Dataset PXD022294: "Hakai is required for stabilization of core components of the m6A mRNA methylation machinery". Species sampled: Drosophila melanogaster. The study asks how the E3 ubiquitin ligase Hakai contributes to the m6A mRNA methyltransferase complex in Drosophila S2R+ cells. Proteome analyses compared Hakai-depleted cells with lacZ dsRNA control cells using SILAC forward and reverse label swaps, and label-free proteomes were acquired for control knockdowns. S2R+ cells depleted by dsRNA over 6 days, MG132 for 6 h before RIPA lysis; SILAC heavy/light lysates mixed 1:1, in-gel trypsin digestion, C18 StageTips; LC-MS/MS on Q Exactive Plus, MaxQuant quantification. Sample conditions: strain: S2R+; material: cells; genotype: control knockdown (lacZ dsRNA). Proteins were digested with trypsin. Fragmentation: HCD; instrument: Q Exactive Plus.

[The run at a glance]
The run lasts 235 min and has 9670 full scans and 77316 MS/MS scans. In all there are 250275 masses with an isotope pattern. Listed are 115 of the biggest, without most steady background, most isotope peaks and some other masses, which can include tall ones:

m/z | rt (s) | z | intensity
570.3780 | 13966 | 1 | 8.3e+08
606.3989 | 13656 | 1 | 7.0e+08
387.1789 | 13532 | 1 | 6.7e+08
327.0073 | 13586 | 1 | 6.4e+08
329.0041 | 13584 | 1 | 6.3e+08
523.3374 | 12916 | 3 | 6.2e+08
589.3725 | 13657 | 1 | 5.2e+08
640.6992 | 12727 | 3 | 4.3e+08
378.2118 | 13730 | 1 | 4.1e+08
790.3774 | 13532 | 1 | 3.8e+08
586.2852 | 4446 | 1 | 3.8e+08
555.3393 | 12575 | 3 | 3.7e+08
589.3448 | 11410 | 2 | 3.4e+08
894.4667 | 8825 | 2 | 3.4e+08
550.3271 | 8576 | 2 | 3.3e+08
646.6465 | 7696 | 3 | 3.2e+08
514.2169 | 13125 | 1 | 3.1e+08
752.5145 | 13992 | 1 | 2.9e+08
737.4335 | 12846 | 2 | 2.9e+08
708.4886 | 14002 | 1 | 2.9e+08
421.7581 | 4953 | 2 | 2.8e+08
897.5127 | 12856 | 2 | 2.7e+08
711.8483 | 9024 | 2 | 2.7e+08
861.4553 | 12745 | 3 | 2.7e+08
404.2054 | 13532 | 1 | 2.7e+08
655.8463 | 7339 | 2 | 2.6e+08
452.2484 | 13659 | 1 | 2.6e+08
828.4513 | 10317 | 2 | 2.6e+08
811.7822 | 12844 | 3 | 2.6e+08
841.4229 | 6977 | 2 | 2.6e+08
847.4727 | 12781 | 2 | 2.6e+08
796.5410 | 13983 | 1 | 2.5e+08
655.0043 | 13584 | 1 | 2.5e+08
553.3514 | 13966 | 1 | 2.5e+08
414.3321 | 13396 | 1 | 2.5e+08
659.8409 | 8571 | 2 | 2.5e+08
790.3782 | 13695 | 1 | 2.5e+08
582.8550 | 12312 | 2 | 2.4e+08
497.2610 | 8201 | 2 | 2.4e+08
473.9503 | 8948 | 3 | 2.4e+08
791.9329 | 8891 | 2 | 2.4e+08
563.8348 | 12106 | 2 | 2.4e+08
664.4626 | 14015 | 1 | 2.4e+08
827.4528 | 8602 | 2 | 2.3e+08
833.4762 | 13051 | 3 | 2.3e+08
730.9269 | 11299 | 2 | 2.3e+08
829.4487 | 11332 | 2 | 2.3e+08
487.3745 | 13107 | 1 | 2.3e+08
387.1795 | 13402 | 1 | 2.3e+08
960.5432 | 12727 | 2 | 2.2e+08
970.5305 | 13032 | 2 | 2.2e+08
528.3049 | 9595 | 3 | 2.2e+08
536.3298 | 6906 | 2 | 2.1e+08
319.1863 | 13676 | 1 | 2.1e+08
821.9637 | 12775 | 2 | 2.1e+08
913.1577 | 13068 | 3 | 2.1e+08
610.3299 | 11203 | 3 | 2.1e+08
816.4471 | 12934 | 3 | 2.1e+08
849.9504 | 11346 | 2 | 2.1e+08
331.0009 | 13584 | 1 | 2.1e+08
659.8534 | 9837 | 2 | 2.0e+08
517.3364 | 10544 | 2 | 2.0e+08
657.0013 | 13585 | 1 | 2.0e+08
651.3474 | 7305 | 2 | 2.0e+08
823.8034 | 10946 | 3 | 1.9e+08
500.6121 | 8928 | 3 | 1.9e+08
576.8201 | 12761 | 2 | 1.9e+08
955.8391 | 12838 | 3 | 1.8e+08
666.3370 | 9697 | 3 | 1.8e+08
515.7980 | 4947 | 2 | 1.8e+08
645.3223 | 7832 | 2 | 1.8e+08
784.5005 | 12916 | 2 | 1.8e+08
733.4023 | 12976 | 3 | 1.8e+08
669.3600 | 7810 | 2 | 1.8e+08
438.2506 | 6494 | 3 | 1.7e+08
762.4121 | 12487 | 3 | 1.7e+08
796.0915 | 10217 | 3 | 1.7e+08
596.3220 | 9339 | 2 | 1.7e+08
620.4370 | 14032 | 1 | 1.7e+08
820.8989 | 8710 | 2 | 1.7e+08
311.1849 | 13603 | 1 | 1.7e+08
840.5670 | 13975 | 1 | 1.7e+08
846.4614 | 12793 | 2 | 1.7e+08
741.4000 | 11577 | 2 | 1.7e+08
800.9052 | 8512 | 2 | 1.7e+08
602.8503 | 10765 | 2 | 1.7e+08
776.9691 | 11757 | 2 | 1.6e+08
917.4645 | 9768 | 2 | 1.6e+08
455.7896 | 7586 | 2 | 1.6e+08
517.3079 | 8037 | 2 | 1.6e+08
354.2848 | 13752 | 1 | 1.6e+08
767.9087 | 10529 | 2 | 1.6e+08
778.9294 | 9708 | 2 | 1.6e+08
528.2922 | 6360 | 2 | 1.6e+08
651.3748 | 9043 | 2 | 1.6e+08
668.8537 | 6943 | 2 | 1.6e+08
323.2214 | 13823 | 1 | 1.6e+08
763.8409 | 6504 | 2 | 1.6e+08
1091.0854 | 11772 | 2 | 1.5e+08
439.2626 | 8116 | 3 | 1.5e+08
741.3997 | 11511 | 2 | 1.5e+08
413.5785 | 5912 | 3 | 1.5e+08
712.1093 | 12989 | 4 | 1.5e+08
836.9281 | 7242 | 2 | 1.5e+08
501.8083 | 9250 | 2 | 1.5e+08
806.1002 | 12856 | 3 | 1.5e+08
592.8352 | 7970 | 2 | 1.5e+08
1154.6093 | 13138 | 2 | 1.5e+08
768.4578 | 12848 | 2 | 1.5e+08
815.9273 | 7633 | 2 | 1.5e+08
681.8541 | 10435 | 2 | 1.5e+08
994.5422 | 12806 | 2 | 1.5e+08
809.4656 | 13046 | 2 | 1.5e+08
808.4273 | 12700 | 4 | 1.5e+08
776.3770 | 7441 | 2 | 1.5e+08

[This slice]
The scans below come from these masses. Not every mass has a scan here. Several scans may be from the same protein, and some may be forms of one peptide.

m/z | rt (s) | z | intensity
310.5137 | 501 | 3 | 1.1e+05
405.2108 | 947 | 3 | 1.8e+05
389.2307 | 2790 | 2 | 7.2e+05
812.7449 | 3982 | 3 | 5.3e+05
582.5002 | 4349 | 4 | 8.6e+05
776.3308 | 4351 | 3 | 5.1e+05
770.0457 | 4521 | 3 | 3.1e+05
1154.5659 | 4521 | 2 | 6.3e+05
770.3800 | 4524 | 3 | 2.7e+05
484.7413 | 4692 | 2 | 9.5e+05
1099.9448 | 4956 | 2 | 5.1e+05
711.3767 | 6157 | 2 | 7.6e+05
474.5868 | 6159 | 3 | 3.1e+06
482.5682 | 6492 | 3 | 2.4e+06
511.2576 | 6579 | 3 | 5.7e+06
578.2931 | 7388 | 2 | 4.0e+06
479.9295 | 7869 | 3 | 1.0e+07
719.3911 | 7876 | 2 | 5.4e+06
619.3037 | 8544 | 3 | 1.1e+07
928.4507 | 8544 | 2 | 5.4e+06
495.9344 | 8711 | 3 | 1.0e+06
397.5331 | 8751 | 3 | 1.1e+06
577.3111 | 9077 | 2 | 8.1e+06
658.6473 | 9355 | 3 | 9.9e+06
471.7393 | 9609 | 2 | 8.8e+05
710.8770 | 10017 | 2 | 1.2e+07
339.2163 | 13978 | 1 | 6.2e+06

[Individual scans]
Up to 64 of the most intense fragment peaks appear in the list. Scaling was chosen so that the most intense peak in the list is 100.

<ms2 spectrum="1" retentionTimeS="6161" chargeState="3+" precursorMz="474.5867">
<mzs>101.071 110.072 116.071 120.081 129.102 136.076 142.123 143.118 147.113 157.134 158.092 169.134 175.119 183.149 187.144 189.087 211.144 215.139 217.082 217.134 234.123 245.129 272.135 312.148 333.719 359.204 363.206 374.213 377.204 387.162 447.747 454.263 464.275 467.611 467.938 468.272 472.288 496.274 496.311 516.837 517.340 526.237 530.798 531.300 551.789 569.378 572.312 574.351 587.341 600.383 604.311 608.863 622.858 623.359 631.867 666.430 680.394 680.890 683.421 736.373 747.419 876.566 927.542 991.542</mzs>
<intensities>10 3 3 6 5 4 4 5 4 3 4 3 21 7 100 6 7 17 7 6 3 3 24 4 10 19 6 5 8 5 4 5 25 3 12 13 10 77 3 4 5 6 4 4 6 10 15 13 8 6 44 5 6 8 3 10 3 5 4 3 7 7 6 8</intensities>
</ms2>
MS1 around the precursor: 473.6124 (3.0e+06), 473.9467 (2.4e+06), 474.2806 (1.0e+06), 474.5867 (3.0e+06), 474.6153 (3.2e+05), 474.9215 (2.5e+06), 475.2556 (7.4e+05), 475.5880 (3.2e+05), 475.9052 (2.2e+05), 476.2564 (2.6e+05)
Candidates:
  TLSEPFM(+15.99)KLPSR [99%]
Peaks accounted for:
y1: 175.119
y3: 359.204
y4: 472.288
y5: 600.383
y6: 747.419
y6++: 374.213
y7++: 447.747
y8: 991.542
y8++: 496.274
y10++: 604.311
b2: 215.139
y1-NH3: 158.092
y6-CH4SO: 683.421
y8-CH4SO: 927.542
y8-CH4SO++: 464.275
y9-H2O++: 551.789
y10-CH4SO++: 572.312
a2: 187.144
int. LP-CO: 183.149
int. SE-CO: 189.087
int. LP: 211.144
int. SE: 217.082
int. PF-CO: 217.134
int. PF: 245.129
imm(F): 120.081
Likely interfering peptide: RDDRPLPPLLAR [z=3] - b2 272.135, b3 387.162, y5 569.378, y6 666.430, y8 876.566

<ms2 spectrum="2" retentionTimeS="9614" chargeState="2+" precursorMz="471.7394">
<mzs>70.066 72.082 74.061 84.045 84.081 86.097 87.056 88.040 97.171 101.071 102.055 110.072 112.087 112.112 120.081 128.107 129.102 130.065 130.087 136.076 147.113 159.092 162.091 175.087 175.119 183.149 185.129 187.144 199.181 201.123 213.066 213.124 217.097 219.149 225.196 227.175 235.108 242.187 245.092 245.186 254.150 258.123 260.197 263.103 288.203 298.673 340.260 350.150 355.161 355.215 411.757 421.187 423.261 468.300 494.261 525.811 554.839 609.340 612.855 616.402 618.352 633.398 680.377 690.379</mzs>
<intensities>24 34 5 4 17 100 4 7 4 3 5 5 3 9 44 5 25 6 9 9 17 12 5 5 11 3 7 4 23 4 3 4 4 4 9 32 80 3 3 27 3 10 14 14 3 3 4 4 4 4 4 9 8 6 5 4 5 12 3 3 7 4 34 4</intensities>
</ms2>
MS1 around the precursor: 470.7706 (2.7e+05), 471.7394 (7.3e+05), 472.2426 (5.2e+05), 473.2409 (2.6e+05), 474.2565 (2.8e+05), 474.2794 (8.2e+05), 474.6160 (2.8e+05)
Candidates:
  DFAWYLK [99%]
Peaks accounted for:
y1: 147.113
y2: 260.197
y3: 423.261
y4: 609.340
y5: 680.377
b2: 263.103
y1-H2O: 129.102
y1-NH3: 130.087
y2-H2O: 242.187
b2-H2O: 245.092
a1: 88.040
a2: 235.108
int. AW: 258.123
int. WY: 350.150
int. AWY: 421.187
imm(K-NH3): 84.081
imm(L/I): 86.097
imm(F): 120.081
imm(Y): 136.076
imm(W): 159.092

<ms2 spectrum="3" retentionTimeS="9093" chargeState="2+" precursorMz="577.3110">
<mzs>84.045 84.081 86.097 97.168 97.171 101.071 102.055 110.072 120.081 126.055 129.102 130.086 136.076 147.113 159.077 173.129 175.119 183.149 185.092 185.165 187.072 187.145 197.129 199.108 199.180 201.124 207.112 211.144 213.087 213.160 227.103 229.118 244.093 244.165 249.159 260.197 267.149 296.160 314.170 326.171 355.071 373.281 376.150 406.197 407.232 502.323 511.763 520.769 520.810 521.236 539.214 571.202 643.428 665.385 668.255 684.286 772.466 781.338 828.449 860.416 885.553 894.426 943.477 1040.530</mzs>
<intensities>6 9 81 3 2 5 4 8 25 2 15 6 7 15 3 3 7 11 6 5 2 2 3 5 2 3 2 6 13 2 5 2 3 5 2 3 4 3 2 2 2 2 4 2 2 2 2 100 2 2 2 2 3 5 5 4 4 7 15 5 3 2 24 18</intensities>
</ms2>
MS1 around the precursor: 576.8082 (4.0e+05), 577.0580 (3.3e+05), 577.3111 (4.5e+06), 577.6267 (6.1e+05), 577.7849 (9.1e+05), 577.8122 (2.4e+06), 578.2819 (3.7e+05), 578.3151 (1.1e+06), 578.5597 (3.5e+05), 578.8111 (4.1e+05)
Candidates:
  LPDYYEIIK [99%]
Peaks accounted for:
y1: 147.113
y2: 260.197
y3: 373.281
y4: 502.323
y5: 665.385
y6: 828.449
y7: 943.477
y8: 1040.530
y8++: 520.769
b2: 211.144
b3: 326.171
b6: 781.338
b7: 894.426
y1-H2O: 129.102
y1-NH3: 130.086
y8-H2O++: 511.763
a2: 183.149
int. PD-CO: 185.092
int. PD: 213.087
int. PDY: 376.150
int. YEI: 406.197
int. PDYY: 539.214
int. DYYE: 571.202
int. PDYYE: 668.255
imm(E-H2O): 84.045
imm(K-NH3): 84.081
imm(L/I): 86.097
imm(E): 102.055
imm(Y): 136.076

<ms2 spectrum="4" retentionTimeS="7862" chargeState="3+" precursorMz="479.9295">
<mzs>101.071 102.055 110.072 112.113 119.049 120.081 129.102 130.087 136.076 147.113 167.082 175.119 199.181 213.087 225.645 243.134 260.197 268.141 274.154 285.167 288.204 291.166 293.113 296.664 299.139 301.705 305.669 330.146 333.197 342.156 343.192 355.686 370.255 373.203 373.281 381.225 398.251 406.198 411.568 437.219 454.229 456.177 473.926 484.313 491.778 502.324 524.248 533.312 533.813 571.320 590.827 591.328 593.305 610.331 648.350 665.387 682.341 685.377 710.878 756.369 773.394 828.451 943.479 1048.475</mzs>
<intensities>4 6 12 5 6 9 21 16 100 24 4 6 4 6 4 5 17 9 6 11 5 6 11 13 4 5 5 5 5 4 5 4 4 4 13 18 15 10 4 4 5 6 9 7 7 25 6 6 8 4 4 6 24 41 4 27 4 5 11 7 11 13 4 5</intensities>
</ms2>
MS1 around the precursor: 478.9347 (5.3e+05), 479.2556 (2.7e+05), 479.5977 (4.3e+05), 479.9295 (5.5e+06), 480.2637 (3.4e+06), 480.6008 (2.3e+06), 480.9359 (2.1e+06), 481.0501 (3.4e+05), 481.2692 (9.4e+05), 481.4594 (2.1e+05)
Against scan 3, this peptide measures about 284.16 Da heavier. Recurring here: scan 3's y1, y2, y3, y4, y5, y6 and y7. Moved by the same mass: that scan's b3 to 610.331 (b5 here).
Candidates:
  QRLPDYYEIIK [99%]
Peaks accounted for:
y1: 147.113
y2: 260.197
y3: 373.281
y4: 502.324
y5: 665.387
y5++: 333.197
y6: 828.451
y7: 943.479
b2: 285.167
b3: 398.251
b5: 610.331
b5++: 305.669
b6: 773.394
y1-H2O: 129.102
y1-NH3: 130.087
y4-H2O: 484.313
b2-NH3: 268.141
b3-NH3: 381.225
b5-NH3: 593.305
b5-H2O++: 296.664
b6-NH3: 756.369
b8-NH3: 1048.475
b8-H2O++: 524.248
a1: 101.071
a3: 370.255
precursor-H2O+++: 473.926
int. PD: 213.087
int. EI: 243.134
int. YE: 293.113
int. YEI: 406.198
int. YYE: 456.177
imm(E): 102.055
imm(Y): 136.076

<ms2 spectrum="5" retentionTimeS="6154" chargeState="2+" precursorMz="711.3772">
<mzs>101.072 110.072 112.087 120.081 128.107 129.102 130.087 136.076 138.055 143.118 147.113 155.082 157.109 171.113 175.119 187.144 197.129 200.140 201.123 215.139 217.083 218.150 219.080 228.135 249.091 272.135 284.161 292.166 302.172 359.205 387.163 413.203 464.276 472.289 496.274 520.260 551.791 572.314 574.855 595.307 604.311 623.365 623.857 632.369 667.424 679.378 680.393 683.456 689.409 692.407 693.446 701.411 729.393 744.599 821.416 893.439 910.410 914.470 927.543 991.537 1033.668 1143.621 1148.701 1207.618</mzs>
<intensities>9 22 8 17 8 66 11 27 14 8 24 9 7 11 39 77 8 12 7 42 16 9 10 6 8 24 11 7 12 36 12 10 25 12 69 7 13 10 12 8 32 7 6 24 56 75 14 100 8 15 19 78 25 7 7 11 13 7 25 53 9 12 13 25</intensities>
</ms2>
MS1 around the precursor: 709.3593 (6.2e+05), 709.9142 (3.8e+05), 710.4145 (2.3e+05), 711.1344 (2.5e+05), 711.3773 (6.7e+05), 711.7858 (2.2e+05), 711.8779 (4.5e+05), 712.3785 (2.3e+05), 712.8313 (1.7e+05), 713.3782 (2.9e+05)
The same neutral mass as scan 1, in a different charge state and at about the same time. The peaks in common include that scan's b2, y1, y3, y4, y8, y8++ and y10++.
Candidates:
  TLSEPFM(+15.99)KLPSR [99%]
Peaks accounted for:
y1: 175.119
y3: 359.205
y4: 472.289
y8: 991.537
y8++: 496.274
y10: 1207.618
y10++: 604.311
b2: 215.139
b3: 302.172
y1-H2O: 157.109
y8-CH4SO: 927.543
y8-CH4SO++: 464.276
y9-H2O++: 551.791
y10-CH4SO: 1143.621
y10-CH4SO++: 572.314
y10-H2O++: 595.307
b2-H2O: 197.129
b3-H2O: 284.161
b4-H2O: 413.203
a2: 187.144
precursor-CH4SO++: 679.378
int. PFM(+15.99)K: 520.260
imm(R-NH3): 112.087
imm(F): 120.081

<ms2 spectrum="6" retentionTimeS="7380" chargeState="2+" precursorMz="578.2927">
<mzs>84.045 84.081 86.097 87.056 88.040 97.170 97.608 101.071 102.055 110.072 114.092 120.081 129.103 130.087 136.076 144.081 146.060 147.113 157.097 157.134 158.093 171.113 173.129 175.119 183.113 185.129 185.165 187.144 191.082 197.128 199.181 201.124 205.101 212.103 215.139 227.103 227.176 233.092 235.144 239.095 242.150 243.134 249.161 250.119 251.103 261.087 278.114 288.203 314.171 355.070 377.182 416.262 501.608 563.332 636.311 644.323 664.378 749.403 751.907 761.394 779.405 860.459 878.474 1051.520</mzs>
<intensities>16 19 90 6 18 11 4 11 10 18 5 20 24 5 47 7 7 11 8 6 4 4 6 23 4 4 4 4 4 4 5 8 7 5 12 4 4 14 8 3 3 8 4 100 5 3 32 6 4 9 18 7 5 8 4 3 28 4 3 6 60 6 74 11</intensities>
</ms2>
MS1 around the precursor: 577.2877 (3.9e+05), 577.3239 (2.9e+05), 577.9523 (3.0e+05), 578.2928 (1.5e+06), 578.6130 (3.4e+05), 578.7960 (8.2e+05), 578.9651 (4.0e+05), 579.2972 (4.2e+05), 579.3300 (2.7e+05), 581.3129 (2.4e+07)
Candidates:
  NYVDTFQLR [99%]
Peaks accounted for:
y1: 175.119
y2: 288.203
y3: 416.262
y4: 563.332
y5: 664.378
y6: 779.405
y7: 878.474
b2: 278.114
b3: 377.182
y1-NH3: 158.093
y6-H2O: 761.394
y7-H2O: 860.459
b2-NH3: 261.087
a1: 87.056
a2: 250.119
int. QL: 242.150
imm(Q-NH3): 84.045
imm(L/I): 86.097
imm(D): 88.040
imm(Q): 101.071
imm(F): 120.081
imm(Y): 136.076

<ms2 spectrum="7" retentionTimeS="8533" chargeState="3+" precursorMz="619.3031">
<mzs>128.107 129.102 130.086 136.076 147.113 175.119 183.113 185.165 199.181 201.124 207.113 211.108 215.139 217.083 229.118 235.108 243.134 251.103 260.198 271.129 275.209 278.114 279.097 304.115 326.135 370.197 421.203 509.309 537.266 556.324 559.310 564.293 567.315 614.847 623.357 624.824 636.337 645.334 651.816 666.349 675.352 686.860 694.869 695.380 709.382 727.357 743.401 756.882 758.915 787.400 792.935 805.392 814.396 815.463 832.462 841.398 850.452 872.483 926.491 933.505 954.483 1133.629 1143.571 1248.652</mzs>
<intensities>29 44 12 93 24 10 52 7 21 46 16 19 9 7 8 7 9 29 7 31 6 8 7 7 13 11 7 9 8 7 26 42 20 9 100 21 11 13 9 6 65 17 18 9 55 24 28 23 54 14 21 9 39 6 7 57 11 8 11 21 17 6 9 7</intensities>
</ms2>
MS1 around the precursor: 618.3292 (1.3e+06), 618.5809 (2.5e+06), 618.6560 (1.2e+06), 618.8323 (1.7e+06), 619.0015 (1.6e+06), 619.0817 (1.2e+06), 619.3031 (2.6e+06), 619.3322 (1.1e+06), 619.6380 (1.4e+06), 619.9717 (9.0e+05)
Candidates:
  EVDYTDSLTEKEWLK [99%]
Peaks accounted for:
y1: 147.113
y2: 260.198
y6: 832.462
y7: 933.505
y9: 1133.629
y9++: 567.315
y10: 1248.652
y10++: 624.824
y11++: 675.352
y12++: 756.882
y13++: 814.396
b2: 229.118
y1-H2O: 129.102
y1-NH3: 130.086
y11-H2O++: 666.349
y13-H2O++: 805.392
b2-H2O: 211.108
b3-H2O: 326.135
a2: 201.124
int. TDS: 304.115
imm(Y): 136.076

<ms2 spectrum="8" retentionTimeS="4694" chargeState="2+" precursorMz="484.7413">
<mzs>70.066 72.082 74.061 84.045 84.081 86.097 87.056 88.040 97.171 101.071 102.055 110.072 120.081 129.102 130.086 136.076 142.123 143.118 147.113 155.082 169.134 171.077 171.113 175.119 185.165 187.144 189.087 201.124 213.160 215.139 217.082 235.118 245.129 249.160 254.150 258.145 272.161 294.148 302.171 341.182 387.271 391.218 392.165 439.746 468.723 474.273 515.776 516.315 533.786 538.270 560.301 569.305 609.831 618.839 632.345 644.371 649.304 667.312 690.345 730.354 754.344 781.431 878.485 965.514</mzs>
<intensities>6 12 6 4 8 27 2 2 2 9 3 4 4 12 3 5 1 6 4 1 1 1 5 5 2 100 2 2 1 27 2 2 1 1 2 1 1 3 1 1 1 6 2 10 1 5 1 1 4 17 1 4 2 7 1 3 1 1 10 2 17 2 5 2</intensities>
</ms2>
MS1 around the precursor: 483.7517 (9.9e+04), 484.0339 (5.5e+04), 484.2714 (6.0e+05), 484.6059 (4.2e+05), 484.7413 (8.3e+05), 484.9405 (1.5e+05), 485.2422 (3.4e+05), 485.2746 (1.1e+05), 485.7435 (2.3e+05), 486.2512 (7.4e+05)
Relative to scan 1, the neutral mass is about 453.27 Da lighter. Shared peaks include that scan's b2. Moved by the same mass: that scan's y5 to 147.113 (y1 here), y6 to 294.148 (y2 here), y8 to 538.270 (y4 here).
Candidates:
  TLSEPFM(+15.99)K [99%]
Peaks accounted for:
y1: 147.113
y2: 294.148
y4: 538.270
y5: 667.312
y6: 754.344
b2: 215.139
b3: 302.171
y1-H2O: 129.102
y1-NH3: 130.086
y4-CH4SO: 474.273
y5-H2O: 649.304
y6-CH4SO: 690.345
a1: 74.061
a2: 187.144
int. SE-CO: 189.087
int. LS: 201.124
int. SE: 217.082
int. PF: 245.129
int. PFM(+15.99): 392.165
imm(P): 70.066
imm(E-H2O): 84.045
imm(K-NH3): 84.081
imm(L/I): 86.097
imm(E): 102.055
imm(F): 120.081
Likely interfering peptide: TLVATSPHQEIVR [z=3] - y1 175.119, y3 387.271, y4 516.315, y5 644.371, y6 781.431, y7 878.485, y8 965.514

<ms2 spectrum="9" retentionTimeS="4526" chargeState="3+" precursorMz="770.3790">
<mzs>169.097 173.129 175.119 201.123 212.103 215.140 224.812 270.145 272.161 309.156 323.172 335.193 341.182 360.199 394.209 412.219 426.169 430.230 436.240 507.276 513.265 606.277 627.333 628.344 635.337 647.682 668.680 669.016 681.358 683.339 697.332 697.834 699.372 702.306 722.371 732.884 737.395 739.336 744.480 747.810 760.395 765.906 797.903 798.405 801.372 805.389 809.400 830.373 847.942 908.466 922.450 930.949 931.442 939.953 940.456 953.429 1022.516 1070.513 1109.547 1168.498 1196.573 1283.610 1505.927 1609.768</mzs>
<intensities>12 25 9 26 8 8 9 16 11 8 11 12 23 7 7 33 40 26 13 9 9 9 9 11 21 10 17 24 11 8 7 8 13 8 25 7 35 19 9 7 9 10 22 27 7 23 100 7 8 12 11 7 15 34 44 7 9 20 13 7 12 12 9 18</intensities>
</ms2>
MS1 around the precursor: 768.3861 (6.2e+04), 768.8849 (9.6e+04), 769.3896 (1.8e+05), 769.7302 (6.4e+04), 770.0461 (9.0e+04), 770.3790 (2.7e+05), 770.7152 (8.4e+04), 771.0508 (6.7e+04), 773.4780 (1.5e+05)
Candidates:
  SLASAPATPTQSSSNVSSGAATTSK as its M+1 isotope [99%]
Peaks accounted for:
y3: 335.193
y4: 436.240
y5: 507.276
y7: 635.337
y8: 722.371
y9: 809.400
y10: 908.466
y11: 1022.516
y12: 1109.547
y13: 1196.573
y14: 1283.610
y17: 1609.768
y17++: 805.389
y20++: 939.953
b2: 201.123
b3: 272.161
b5: 430.230
b8: 699.372
y15-H2O++: 697.332
y20-H2O++: 930.949
y20-NH3++: 931.442
b4-H2O: 341.182
b5-H2O: 412.219
b8-H2O: 681.358
a2: 173.129
int. AP: 169.097
int. PAT: 270.145
y15-H2O++ iso1: 697.834
y20++ iso1: 940.456

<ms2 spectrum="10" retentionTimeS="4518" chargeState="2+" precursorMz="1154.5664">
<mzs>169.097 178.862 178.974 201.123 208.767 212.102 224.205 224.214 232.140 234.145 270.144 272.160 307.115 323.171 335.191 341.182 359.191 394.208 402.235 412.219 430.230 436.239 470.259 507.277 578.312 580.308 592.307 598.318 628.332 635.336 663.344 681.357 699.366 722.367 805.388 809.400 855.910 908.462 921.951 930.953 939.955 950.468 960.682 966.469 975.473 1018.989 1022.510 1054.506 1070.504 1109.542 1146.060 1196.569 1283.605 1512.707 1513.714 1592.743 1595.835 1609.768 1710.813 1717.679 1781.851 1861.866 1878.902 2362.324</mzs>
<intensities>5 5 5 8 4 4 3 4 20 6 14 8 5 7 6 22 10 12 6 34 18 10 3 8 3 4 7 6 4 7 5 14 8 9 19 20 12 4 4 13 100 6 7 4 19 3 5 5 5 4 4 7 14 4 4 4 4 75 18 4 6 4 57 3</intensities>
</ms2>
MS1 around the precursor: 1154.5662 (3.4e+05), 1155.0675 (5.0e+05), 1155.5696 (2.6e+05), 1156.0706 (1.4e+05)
Candidates:
  SLASAPATPTQSSSNVSSGAATTSK [99%]
Peaks accounted for:
y2: 234.145
y3: 335.191
y4: 436.239
y5: 507.277
y6: 578.312
y7: 635.336
y8: 722.367
y9: 809.400
y10: 908.462
y11: 1022.510
y12: 1109.542
y13: 1196.569
y14: 1283.605
y16: 1512.707
y17: 1609.768
y17++: 805.388
y18: 1710.813
y18++: 855.910
y19: 1781.851
y20: 1878.902
y20++: 939.955
y21++: 975.473
y22++: 1018.989
y23++: 1054.506
b2: 201.123
b3: 272.160
b4: 359.191
b5: 430.230
b7: 598.318
b8: 699.366
y17-NH3: 1592.743
y20-NH3: 1861.866
y20-H2O++: 930.953
y21-H2O++: 966.469
b4-H2O: 341.182
b5-H2O: 412.219
b7-H2O: 580.308
b8-H2O: 681.357
a5: 402.235
precursor-NH3++: 1146.060
int. AP: 169.097
int. PAT: 270.144
y16 iso1: 1513.714

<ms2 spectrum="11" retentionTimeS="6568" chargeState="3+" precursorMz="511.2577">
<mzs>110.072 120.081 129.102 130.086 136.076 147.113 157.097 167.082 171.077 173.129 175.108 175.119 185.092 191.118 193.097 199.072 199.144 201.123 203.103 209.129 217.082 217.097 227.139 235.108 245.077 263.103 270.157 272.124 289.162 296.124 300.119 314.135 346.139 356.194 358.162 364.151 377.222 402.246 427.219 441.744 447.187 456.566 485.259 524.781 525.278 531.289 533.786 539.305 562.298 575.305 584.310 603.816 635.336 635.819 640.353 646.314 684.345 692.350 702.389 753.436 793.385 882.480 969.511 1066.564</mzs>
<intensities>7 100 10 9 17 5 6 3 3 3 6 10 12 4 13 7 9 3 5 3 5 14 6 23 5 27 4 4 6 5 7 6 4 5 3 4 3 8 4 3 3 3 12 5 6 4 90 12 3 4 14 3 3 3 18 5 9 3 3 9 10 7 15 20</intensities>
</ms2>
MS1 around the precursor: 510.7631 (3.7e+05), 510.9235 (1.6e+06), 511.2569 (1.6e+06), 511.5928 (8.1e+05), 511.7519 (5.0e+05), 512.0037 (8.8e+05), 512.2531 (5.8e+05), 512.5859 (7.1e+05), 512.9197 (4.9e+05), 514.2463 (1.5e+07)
Candidates: unassigned

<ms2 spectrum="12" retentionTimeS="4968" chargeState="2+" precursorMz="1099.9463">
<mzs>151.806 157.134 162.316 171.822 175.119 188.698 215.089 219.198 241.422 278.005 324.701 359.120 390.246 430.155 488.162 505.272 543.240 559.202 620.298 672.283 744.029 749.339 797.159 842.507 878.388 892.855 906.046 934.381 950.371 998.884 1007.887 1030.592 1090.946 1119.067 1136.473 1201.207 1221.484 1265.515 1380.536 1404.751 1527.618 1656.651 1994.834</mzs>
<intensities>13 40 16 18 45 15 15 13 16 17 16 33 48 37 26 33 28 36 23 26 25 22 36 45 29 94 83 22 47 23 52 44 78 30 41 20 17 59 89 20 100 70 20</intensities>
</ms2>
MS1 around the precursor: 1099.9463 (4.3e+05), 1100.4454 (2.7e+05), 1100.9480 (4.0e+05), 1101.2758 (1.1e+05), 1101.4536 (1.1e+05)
Candidates:
  AIDDGAEFDEEEEEDDSKR [99%]
Peaks accounted for:
y1: 175.119
y3: 390.246
y4: 505.272
y5: 620.298
y6: 749.339
y7: 878.388
y9: 1136.473
y10: 1265.515
y11: 1380.536
y12: 1527.618
y13: 1656.651
y15++: 892.855
y16++: 950.371
y17++: 1007.887
b6: 543.240
b7: 672.283
b9: 934.381
y17-H2O++: 998.884
a2: 157.134
precursor-H2O++: 1090.946
int. DDGA: 359.120

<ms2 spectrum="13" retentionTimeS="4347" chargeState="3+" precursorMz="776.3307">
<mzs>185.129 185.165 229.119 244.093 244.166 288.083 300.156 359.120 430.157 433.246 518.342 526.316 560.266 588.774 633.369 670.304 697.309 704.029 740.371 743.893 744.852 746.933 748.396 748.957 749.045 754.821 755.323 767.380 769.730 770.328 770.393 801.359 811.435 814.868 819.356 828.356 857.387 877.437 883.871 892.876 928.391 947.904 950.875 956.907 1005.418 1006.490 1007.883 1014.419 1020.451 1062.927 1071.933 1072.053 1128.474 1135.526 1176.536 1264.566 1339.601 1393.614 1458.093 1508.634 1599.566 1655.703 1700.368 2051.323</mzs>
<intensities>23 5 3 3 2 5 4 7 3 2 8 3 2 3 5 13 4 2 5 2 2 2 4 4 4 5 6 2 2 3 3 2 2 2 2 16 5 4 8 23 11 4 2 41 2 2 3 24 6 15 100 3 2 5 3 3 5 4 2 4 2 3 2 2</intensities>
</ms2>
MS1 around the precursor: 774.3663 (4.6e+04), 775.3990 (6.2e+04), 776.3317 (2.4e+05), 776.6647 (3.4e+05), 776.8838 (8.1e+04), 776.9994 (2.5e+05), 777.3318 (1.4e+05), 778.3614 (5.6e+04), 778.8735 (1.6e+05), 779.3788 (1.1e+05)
Against scan 12, the neutral mass is about 128.09 Da heavier. Moved by the same mass: scan 12's y3 to 518.342 (y4 here), y4 to 633.369 (y5 here), y5 to 748.396 (y6 here), y6 to 877.437 (y7 here), y7 to 1006.490 (y8 here).
Candidates:
  AIDDGAEFDEEEEEDDSKRK [99%]
Peaks accounted for:
y4: 518.342
y5: 633.369
y6: 748.396
y7: 877.437
y8: 1006.490
y9: 1135.526
y10: 1264.566
y11: 1393.614
y11++: 697.309
y12: 1508.634
y12++: 754.821
y13: 1655.703
y13++: 828.356
y14++: 892.876
y15++: 928.391
y16++: 956.907
y17++: 1014.419
y18++: 1071.933
y19++: 1128.474
b2: 185.129
b3: 300.156
b8: 819.356
y14-H2O++: 883.871
y16-H2O++: 947.904
y17-H2O++: 1005.418
y18-H2O++: 1062.927
precursor-H2O+++: 770.328
int. ID: 229.119
int. DGA: 244.093
int. DDG: 288.083
int. DDGA: 359.120
y12++ iso1: 755.323

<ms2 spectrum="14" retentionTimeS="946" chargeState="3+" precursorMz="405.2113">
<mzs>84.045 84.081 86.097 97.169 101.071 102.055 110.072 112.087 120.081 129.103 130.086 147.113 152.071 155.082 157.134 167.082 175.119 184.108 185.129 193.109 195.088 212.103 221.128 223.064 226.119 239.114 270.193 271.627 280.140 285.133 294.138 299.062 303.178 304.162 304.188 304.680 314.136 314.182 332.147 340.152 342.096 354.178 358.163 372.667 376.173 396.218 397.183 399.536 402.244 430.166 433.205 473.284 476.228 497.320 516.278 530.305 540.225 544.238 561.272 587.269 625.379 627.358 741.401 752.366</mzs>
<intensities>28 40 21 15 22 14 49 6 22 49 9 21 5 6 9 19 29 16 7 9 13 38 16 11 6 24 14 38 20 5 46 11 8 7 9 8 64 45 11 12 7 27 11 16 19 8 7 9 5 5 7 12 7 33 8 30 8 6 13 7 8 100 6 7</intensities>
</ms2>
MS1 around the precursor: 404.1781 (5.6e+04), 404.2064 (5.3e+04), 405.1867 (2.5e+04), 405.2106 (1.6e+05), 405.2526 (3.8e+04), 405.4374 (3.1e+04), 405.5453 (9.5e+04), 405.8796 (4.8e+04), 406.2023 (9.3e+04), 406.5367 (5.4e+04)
Candidates:
  HTHPNPGAVQR [99%]
Peaks accounted for:
y1: 175.119
y2: 303.178
y3: 402.244
y4: 473.284
y5: 530.305
y6: 627.358
y6++: 314.182
y7: 741.401
b2: 239.114
b3: 376.173
b5: 587.269
b5++: 294.138
b3-H2O: 358.163
b5-H2O++: 285.133
precursor-NH3+++: 399.536
int. PGA: 226.119
imm(Q-NH3): 84.045
imm(Q): 101.071
imm(H): 110.072
imm(R-NH3): 112.087

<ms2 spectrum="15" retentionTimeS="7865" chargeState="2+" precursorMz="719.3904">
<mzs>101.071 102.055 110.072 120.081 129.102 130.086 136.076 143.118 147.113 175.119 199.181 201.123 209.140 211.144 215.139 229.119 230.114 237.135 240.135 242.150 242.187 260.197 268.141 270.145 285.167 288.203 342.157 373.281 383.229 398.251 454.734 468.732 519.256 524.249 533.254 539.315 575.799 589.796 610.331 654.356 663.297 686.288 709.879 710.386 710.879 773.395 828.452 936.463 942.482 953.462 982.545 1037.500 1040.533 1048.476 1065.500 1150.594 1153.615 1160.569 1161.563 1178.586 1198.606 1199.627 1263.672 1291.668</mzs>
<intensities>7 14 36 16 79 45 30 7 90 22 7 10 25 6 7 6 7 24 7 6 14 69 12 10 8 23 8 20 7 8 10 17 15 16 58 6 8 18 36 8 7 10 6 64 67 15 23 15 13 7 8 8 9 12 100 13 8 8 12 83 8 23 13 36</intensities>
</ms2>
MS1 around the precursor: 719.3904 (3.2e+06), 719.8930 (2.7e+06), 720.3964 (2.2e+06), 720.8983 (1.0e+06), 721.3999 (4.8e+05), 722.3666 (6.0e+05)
Same neutral mass as scan 4, at another charge and at about the same time. Shared peaks include scan 4's b2, b3, b5, b6, y1, y2, y3 and y6.
Candidates:
  QRLPDYYEIIK [99%]
Peaks accounted for:
y1: 147.113
y2: 260.197
y3: 373.281
y6: 828.452
y8: 1040.533
y9: 1153.615
b2: 285.167
b3: 398.251
b5: 610.331
b6: 773.395
b7: 936.463
b7++: 468.732
b8: 1065.500
b8++: 533.254
b9: 1178.586
b9++: 589.796
b10: 1291.668
y1-H2O: 129.102
y1-NH3: 130.086
y2-H2O: 242.187
b2-NH3: 268.141
b8-NH3: 1048.476
b8-H2O++: 524.249
b9-H2O: 1160.569
b9-NH3: 1161.563
a1: 101.071
a8: 1037.500
a9: 1150.594
a10: 1263.672
precursor-H2O++: 710.386
precursor-NH3++: 710.879
int. LP: 211.144
imm(E): 102.055
imm(Y): 136.076

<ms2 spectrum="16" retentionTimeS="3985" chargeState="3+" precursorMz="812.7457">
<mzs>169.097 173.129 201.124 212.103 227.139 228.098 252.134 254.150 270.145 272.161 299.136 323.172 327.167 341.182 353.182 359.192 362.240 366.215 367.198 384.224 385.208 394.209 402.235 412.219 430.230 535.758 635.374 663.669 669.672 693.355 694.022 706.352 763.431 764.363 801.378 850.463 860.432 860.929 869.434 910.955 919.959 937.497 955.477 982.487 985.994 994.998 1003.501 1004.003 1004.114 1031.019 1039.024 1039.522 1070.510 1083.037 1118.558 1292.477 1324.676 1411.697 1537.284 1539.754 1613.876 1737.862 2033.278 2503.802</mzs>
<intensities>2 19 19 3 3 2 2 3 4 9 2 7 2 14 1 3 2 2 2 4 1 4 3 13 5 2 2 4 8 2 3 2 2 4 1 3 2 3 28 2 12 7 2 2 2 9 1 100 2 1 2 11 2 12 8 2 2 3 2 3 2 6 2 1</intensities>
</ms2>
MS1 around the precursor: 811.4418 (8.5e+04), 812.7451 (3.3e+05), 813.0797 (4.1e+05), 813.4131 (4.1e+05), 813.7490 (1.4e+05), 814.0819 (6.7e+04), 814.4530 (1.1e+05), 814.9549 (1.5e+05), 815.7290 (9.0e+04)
Compared with scan 10, the neutral mass is about 128.10 Da heavier. Shared peaks include scan 10's b2, b3, b4 and b5. Shifted by that mass: scan 10's y2 to 362.240 (y3 here), y5 to 635.374 (y6 here), y7 to 763.431 (y8 here), y8 to 850.463 (y9 here), y9 to 937.497 (y10 here).
Candidates:
  SLASAPATPTQSSSNVSSGAATTSKK [99%]
Peaks accounted for:
y3: 362.240
y6: 635.374
y8: 763.431
y9: 850.463
y10: 937.497
y14: 1324.676
y15: 1411.697
y15++: 706.352
y16: 1539.754
y18: 1737.862
y18++: 869.434
y19++: 919.959
y20++: 955.477
y21++: 1004.003
y22++: 1039.522
y23++: 1083.037
y24++: 1118.558
b2: 201.124
b3: 272.161
b4: 359.192
b5: 430.230
y18-H2O++: 860.432
y18-NH3++: 860.929
y19-H2O++: 910.955
y21-H2O++: 994.998
b3-H2O: 254.150
b4-H2O: 341.182
b5-H2O: 412.219
a2: 173.129
a5: 402.235
int. AP: 169.097
int. PAT-H2O: 252.134
int. PAT: 270.145
int. PTQ: 327.167
int. PATP: 367.198

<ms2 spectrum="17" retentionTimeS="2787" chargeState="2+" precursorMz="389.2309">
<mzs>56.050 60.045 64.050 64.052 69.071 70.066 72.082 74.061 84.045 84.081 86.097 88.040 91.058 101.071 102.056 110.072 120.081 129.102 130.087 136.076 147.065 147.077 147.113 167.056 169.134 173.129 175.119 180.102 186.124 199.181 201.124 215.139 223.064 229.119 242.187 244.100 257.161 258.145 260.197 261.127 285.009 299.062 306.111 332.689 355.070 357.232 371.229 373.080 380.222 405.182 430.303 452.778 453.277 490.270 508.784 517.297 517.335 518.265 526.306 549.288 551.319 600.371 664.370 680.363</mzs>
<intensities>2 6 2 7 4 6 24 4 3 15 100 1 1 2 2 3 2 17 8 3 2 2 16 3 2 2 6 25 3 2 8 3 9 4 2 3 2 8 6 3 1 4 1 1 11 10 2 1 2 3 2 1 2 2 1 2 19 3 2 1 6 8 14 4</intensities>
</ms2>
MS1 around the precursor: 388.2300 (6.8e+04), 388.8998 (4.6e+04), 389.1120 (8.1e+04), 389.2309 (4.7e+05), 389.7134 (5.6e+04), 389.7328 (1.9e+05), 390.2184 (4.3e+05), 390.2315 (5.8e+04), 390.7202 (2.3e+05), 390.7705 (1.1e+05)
Candidates:
  IM(+15.99)SAVIK [99%]
Peaks accounted for:
y1: 147.113
y2: 260.197
y4: 430.303
y5: 517.335
y6: 664.370
y6++: 332.689
b2: 261.127
b5: 518.265
y1-H2O: 129.102
y1-NH3: 130.087
y2-H2O: 242.187
y6-CH4SO: 600.371
a5: 490.270
precursor-CH4SO++: 357.232
precursor-H2O++: 380.222
int. SAV: 258.145
int. M(+15.99)SA: 306.111
int. SAVI: 371.229
int. M(+15.99)SAV: 405.182
imm(S): 60.045
imm(V): 72.082
imm(K-NH3): 84.081
imm(L/I): 86.097

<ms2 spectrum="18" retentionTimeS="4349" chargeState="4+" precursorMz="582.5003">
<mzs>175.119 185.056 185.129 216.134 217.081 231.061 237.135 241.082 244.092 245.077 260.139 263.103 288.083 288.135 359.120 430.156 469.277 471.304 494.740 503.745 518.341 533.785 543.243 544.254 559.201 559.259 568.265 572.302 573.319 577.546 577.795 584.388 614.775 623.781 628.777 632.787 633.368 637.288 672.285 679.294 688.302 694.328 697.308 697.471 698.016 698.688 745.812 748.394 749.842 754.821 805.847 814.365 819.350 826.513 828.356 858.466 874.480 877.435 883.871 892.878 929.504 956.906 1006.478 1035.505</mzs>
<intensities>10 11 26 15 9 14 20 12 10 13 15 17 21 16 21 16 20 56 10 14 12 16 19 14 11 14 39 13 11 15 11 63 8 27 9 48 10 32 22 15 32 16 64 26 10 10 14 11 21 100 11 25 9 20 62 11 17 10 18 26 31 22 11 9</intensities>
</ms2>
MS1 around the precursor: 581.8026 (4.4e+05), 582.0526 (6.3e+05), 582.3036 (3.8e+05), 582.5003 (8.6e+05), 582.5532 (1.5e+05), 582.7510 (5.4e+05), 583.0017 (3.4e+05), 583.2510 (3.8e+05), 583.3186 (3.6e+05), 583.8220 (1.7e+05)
Same neutral mass as scan 13, in a different charge state and at about the same time. The peaks in common include that scan's y6, y7, y8, y11++, y12++, y13++, y14++ and y16++.
Candidates:
  AIDDGAEFDEEEEEDDSKRK [99%]
Peaks accounted for:
y4: 518.341
y5: 633.368
y6: 748.394
y7: 877.435
y8: 1006.478
y8++: 503.745
y9++: 568.265
y10++: 632.787
y11++: 697.308
y12++: 754.821
y13++: 828.356
y14++: 892.878
y16++: 956.906
b2: 185.129
b6: 543.243
b7: 672.285
b8: 819.350
y8-H2O++: 494.740
y9-H2O++: 559.259
y10-H2O++: 623.781
y11-H2O++: 688.302
y12-H2O++: 745.812
y14-H2O++: 883.871
int. SK: 216.134
int. DE-CO: 217.081
int. DD: 231.061
int. DGA: 244.092
int. DE: 245.077
int. FD: 263.103
int. DDG: 288.083
int. DDGA: 359.120

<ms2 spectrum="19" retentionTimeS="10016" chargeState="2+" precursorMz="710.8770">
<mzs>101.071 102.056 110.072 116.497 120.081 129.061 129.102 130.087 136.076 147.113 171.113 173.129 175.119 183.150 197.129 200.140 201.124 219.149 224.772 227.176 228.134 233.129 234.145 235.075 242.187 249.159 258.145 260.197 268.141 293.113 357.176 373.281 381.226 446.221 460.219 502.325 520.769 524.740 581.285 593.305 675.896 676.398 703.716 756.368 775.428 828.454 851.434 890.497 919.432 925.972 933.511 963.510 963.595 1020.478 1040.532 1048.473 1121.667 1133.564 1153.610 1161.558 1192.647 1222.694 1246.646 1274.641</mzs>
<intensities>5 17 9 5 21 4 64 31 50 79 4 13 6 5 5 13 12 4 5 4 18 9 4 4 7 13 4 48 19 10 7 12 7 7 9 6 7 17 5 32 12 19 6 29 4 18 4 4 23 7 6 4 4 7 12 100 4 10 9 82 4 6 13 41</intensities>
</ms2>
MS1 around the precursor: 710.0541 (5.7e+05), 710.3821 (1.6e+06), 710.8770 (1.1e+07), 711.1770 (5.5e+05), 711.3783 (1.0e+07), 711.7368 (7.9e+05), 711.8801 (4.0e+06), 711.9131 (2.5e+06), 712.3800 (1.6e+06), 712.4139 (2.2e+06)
Against scan 15, the neutral mass is about 17.03 Da lighter. The peaks in common include scan 15's y1, y2, y3, y6, y8 and y9. Shifted by that mass: scan 15's b2 to 268.141, b3 to 381.226, b5 to 593.305, b6 to 756.368, b7 to 919.432.
Candidates:
  (-17.03)-QRLPDYYEIIK [99%]
Peaks accounted for:
y1: 147.113
y2: 260.197
y3: 373.281
y4: 502.325
y6: 828.454
y8: 1040.532
y8++: 520.769
y9: 1153.610
b2: 268.141
b3: 381.226
b5: 593.305
b6: 756.368
b7: 919.432
b7++: 460.219
b8: 1048.473
b8++: 524.740
b9: 1161.558
b9++: 581.285
b10: 1274.641
y1-H2O: 129.102
y1-NH3: 130.087
y2-H2O: 242.187
a8: 1020.478
a9: 1133.564
a10: 1246.646
int. II: 227.176
int. YE: 293.113
imm(Q): 101.071
imm(E): 102.056
imm(Y): 136.076

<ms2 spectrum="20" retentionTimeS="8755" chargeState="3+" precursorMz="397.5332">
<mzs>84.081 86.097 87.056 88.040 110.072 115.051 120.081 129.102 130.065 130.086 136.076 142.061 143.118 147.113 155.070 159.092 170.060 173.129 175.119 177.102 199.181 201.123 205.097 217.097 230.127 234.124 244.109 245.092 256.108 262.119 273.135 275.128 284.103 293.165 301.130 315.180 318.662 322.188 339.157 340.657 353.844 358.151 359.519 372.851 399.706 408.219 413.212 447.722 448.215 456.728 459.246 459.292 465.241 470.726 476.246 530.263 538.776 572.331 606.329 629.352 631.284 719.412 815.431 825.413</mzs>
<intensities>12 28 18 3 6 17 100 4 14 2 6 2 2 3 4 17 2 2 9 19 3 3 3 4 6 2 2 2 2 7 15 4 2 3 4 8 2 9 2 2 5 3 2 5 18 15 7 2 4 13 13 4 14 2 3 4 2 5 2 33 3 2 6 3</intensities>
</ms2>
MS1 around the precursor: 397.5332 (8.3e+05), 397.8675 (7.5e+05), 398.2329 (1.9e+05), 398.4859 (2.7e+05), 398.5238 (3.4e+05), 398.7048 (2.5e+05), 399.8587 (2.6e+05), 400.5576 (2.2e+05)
Candidates:
  GGFNWGLHFR [99%]
Peaks accounted for:
y1: 175.119
y2: 322.188
y3: 459.246
y3++: 230.127
y4: 572.331
y5: 629.352
y5++: 315.180
y6: 815.431
y6++: 408.219
y7++: 465.241
y8++: 538.776
y8+++: 359.519
b2: 115.051
b3: 262.119
y6-NH3++: 399.706
y7-NH3++: 456.728
y8-NH3++: 530.263
b3-H2O: 244.109
b4-H2O: 358.151
a2: 87.056
a3: 234.124
int. GF-CO: 177.102
int. GF: 205.097
int. NW-CO: 273.135
int. NW: 301.130
imm(L/I): 86.097
imm(H): 110.072
imm(F): 120.081
imm(W): 159.092

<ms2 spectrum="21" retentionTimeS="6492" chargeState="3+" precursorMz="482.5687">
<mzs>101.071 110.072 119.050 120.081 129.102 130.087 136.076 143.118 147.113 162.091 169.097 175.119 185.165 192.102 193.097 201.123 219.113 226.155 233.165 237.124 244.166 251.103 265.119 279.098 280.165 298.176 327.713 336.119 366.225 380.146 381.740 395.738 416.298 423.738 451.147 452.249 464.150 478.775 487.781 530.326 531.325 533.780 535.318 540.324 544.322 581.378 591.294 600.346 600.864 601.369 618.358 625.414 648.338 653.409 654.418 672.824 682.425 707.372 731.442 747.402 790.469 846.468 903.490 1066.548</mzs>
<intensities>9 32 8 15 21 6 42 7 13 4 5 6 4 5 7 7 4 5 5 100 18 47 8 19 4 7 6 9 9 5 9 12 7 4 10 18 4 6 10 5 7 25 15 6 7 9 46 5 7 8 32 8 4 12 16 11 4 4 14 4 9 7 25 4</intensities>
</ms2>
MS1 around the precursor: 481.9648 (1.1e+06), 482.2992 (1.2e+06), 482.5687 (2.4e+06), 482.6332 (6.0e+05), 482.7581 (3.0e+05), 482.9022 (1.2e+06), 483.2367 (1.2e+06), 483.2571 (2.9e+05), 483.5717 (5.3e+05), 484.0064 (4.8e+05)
Candidates:
  TYDYGDISDRLK [99%]
Peaks accounted for:
y1: 147.113
y3: 416.298
y4: 531.325
y5: 618.358
y6: 731.442
y6++: 366.225
y7: 846.468
y7++: 423.738
y8: 903.490
y8++: 452.249
y9: 1066.548
y9++: 533.780
y10++: 591.294
y11++: 672.824
b2: 265.119
b3: 380.146
y1-H2O: 129.102
y1-NH3: 130.087
y5-H2O: 600.346
a2: 237.124
int. IS: 201.123
int. YD-CO: 251.103
int. YD: 279.098
int. DYG: 336.119
int. DYGD: 451.147
imm(Y): 136.076

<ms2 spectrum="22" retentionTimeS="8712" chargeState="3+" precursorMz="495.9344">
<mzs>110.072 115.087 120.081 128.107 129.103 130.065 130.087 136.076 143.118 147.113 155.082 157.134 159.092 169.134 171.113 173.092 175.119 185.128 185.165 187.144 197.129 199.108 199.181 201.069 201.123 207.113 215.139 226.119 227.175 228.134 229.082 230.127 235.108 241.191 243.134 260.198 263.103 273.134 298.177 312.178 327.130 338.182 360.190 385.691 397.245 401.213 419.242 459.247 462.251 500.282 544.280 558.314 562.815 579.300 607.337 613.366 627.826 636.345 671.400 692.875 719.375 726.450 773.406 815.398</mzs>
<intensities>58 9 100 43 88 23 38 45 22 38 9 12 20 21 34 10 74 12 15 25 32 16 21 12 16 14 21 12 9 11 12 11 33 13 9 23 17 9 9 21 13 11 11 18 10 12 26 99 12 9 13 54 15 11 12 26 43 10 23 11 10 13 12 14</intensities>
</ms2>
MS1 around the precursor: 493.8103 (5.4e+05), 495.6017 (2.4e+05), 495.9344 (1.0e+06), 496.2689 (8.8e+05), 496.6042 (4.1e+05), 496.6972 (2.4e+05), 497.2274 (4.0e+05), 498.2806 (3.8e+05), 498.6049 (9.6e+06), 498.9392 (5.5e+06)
Candidates: not identified

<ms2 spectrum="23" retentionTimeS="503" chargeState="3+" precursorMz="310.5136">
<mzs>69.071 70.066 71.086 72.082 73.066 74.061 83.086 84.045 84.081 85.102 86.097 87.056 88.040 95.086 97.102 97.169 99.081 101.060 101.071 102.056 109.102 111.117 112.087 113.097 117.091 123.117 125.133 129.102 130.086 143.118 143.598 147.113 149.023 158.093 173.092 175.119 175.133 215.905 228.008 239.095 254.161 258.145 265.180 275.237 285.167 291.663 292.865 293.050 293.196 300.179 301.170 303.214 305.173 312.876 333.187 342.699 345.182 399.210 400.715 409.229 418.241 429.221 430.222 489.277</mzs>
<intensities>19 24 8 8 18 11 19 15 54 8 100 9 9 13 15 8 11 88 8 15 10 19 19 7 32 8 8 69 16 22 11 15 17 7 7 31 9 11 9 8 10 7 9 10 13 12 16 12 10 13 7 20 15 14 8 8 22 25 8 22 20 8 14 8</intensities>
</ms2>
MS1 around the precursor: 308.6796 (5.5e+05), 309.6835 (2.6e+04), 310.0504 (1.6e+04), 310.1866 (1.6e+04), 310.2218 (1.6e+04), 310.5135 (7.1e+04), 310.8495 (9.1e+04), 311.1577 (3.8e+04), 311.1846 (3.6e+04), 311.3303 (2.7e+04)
Candidates:
  RQNLDKR [65%]
Peaks accounted for:
y1: 175.119
y2: 303.214
y3: 418.241
b2: 285.167
b3: 399.210
y1-NH3: 158.093
y2-NH3++: 143.598
imm(Q-NH3): 84.045
imm(K-NH3): 84.081
imm(L/I): 86.097
imm(N): 87.056
imm(D): 88.040
imm(Q): 101.071
imm(R-NH3): 112.087

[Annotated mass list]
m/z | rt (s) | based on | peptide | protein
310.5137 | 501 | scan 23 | RQNLDKR (uncertain) | brm, if the peptide is right
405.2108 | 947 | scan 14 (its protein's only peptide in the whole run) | HTHPNPGAVQR | RE09848p (Q9VXF0) (rests on one peptide)
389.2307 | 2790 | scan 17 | IM(+15.99)SAVIK | brm
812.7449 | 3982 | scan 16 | SLASAPATPTQSSSNVSSGAATTSKK | brm
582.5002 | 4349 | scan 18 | AIDDGAEFDEEEEEDDSKRK | brm
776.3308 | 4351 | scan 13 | AIDDGAEFDEEEEEDDSKRK | brm
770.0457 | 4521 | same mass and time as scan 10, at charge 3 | SLASAPATPTQSSSNVSSGAATTSK | brm
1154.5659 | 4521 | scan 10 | SLASAPATPTQSSSNVSSGAATTSK | brm
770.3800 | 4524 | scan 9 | SLASAPATPTQSSSNVSSGAATTSK as its M+1 isotope | brm
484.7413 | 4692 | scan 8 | TLSEPFM(+15.99)K | brm
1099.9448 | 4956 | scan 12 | AIDDGAEFDEEEEEDDSKR | brm
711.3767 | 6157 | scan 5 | TLSEPFM(+15.99)KLPSR | brm
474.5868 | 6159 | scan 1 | TLSEPFM(+15.99)KLPSR | brm
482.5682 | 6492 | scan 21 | TYDYGDISDRLK | Pgant35A
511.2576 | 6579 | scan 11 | unknown | -
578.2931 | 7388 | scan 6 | NYVDTFQLR | Pgant35A
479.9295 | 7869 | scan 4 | QRLPDYYEIIK | brm
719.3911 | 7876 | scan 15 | QRLPDYYEIIK | brm
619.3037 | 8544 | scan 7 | EVDYTDSLTEKEWLK | brm
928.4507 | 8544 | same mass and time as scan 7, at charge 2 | EVDYTDSLTEKEWLK | brm
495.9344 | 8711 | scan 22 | unknown | -
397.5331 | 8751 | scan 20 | GGFNWGLHFR | Pgant35A
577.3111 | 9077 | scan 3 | LPDYYEIIK | brm
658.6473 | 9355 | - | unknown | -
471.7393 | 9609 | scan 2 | DFAWYLK | Pgant35A
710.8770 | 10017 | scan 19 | (-17.03)-QRLPDYYEIIK | brm
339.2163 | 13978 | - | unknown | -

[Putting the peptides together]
- Scans 1, 3, 4, 5, 7, 8, 9, 10, 12, 13, 15, 16, 17, 18 and 19: 10 peptides of ATP-dependent helicase brm (brm, P25439). These scans cover residues 1362-1396, 1433-1439, 1446-1468 and 1591-1616 of its 1638 residues. Scan 23 may belong here too.
- Scans 2, 6, 20 and 21: 4 peptides of Polypeptide N-acetylgalactosaminyltransferase 35A (Pgant35A, Q8MVS5). These scans cover residues 290-299, 421-432, 441-447 and 478-486 of its 632 residues.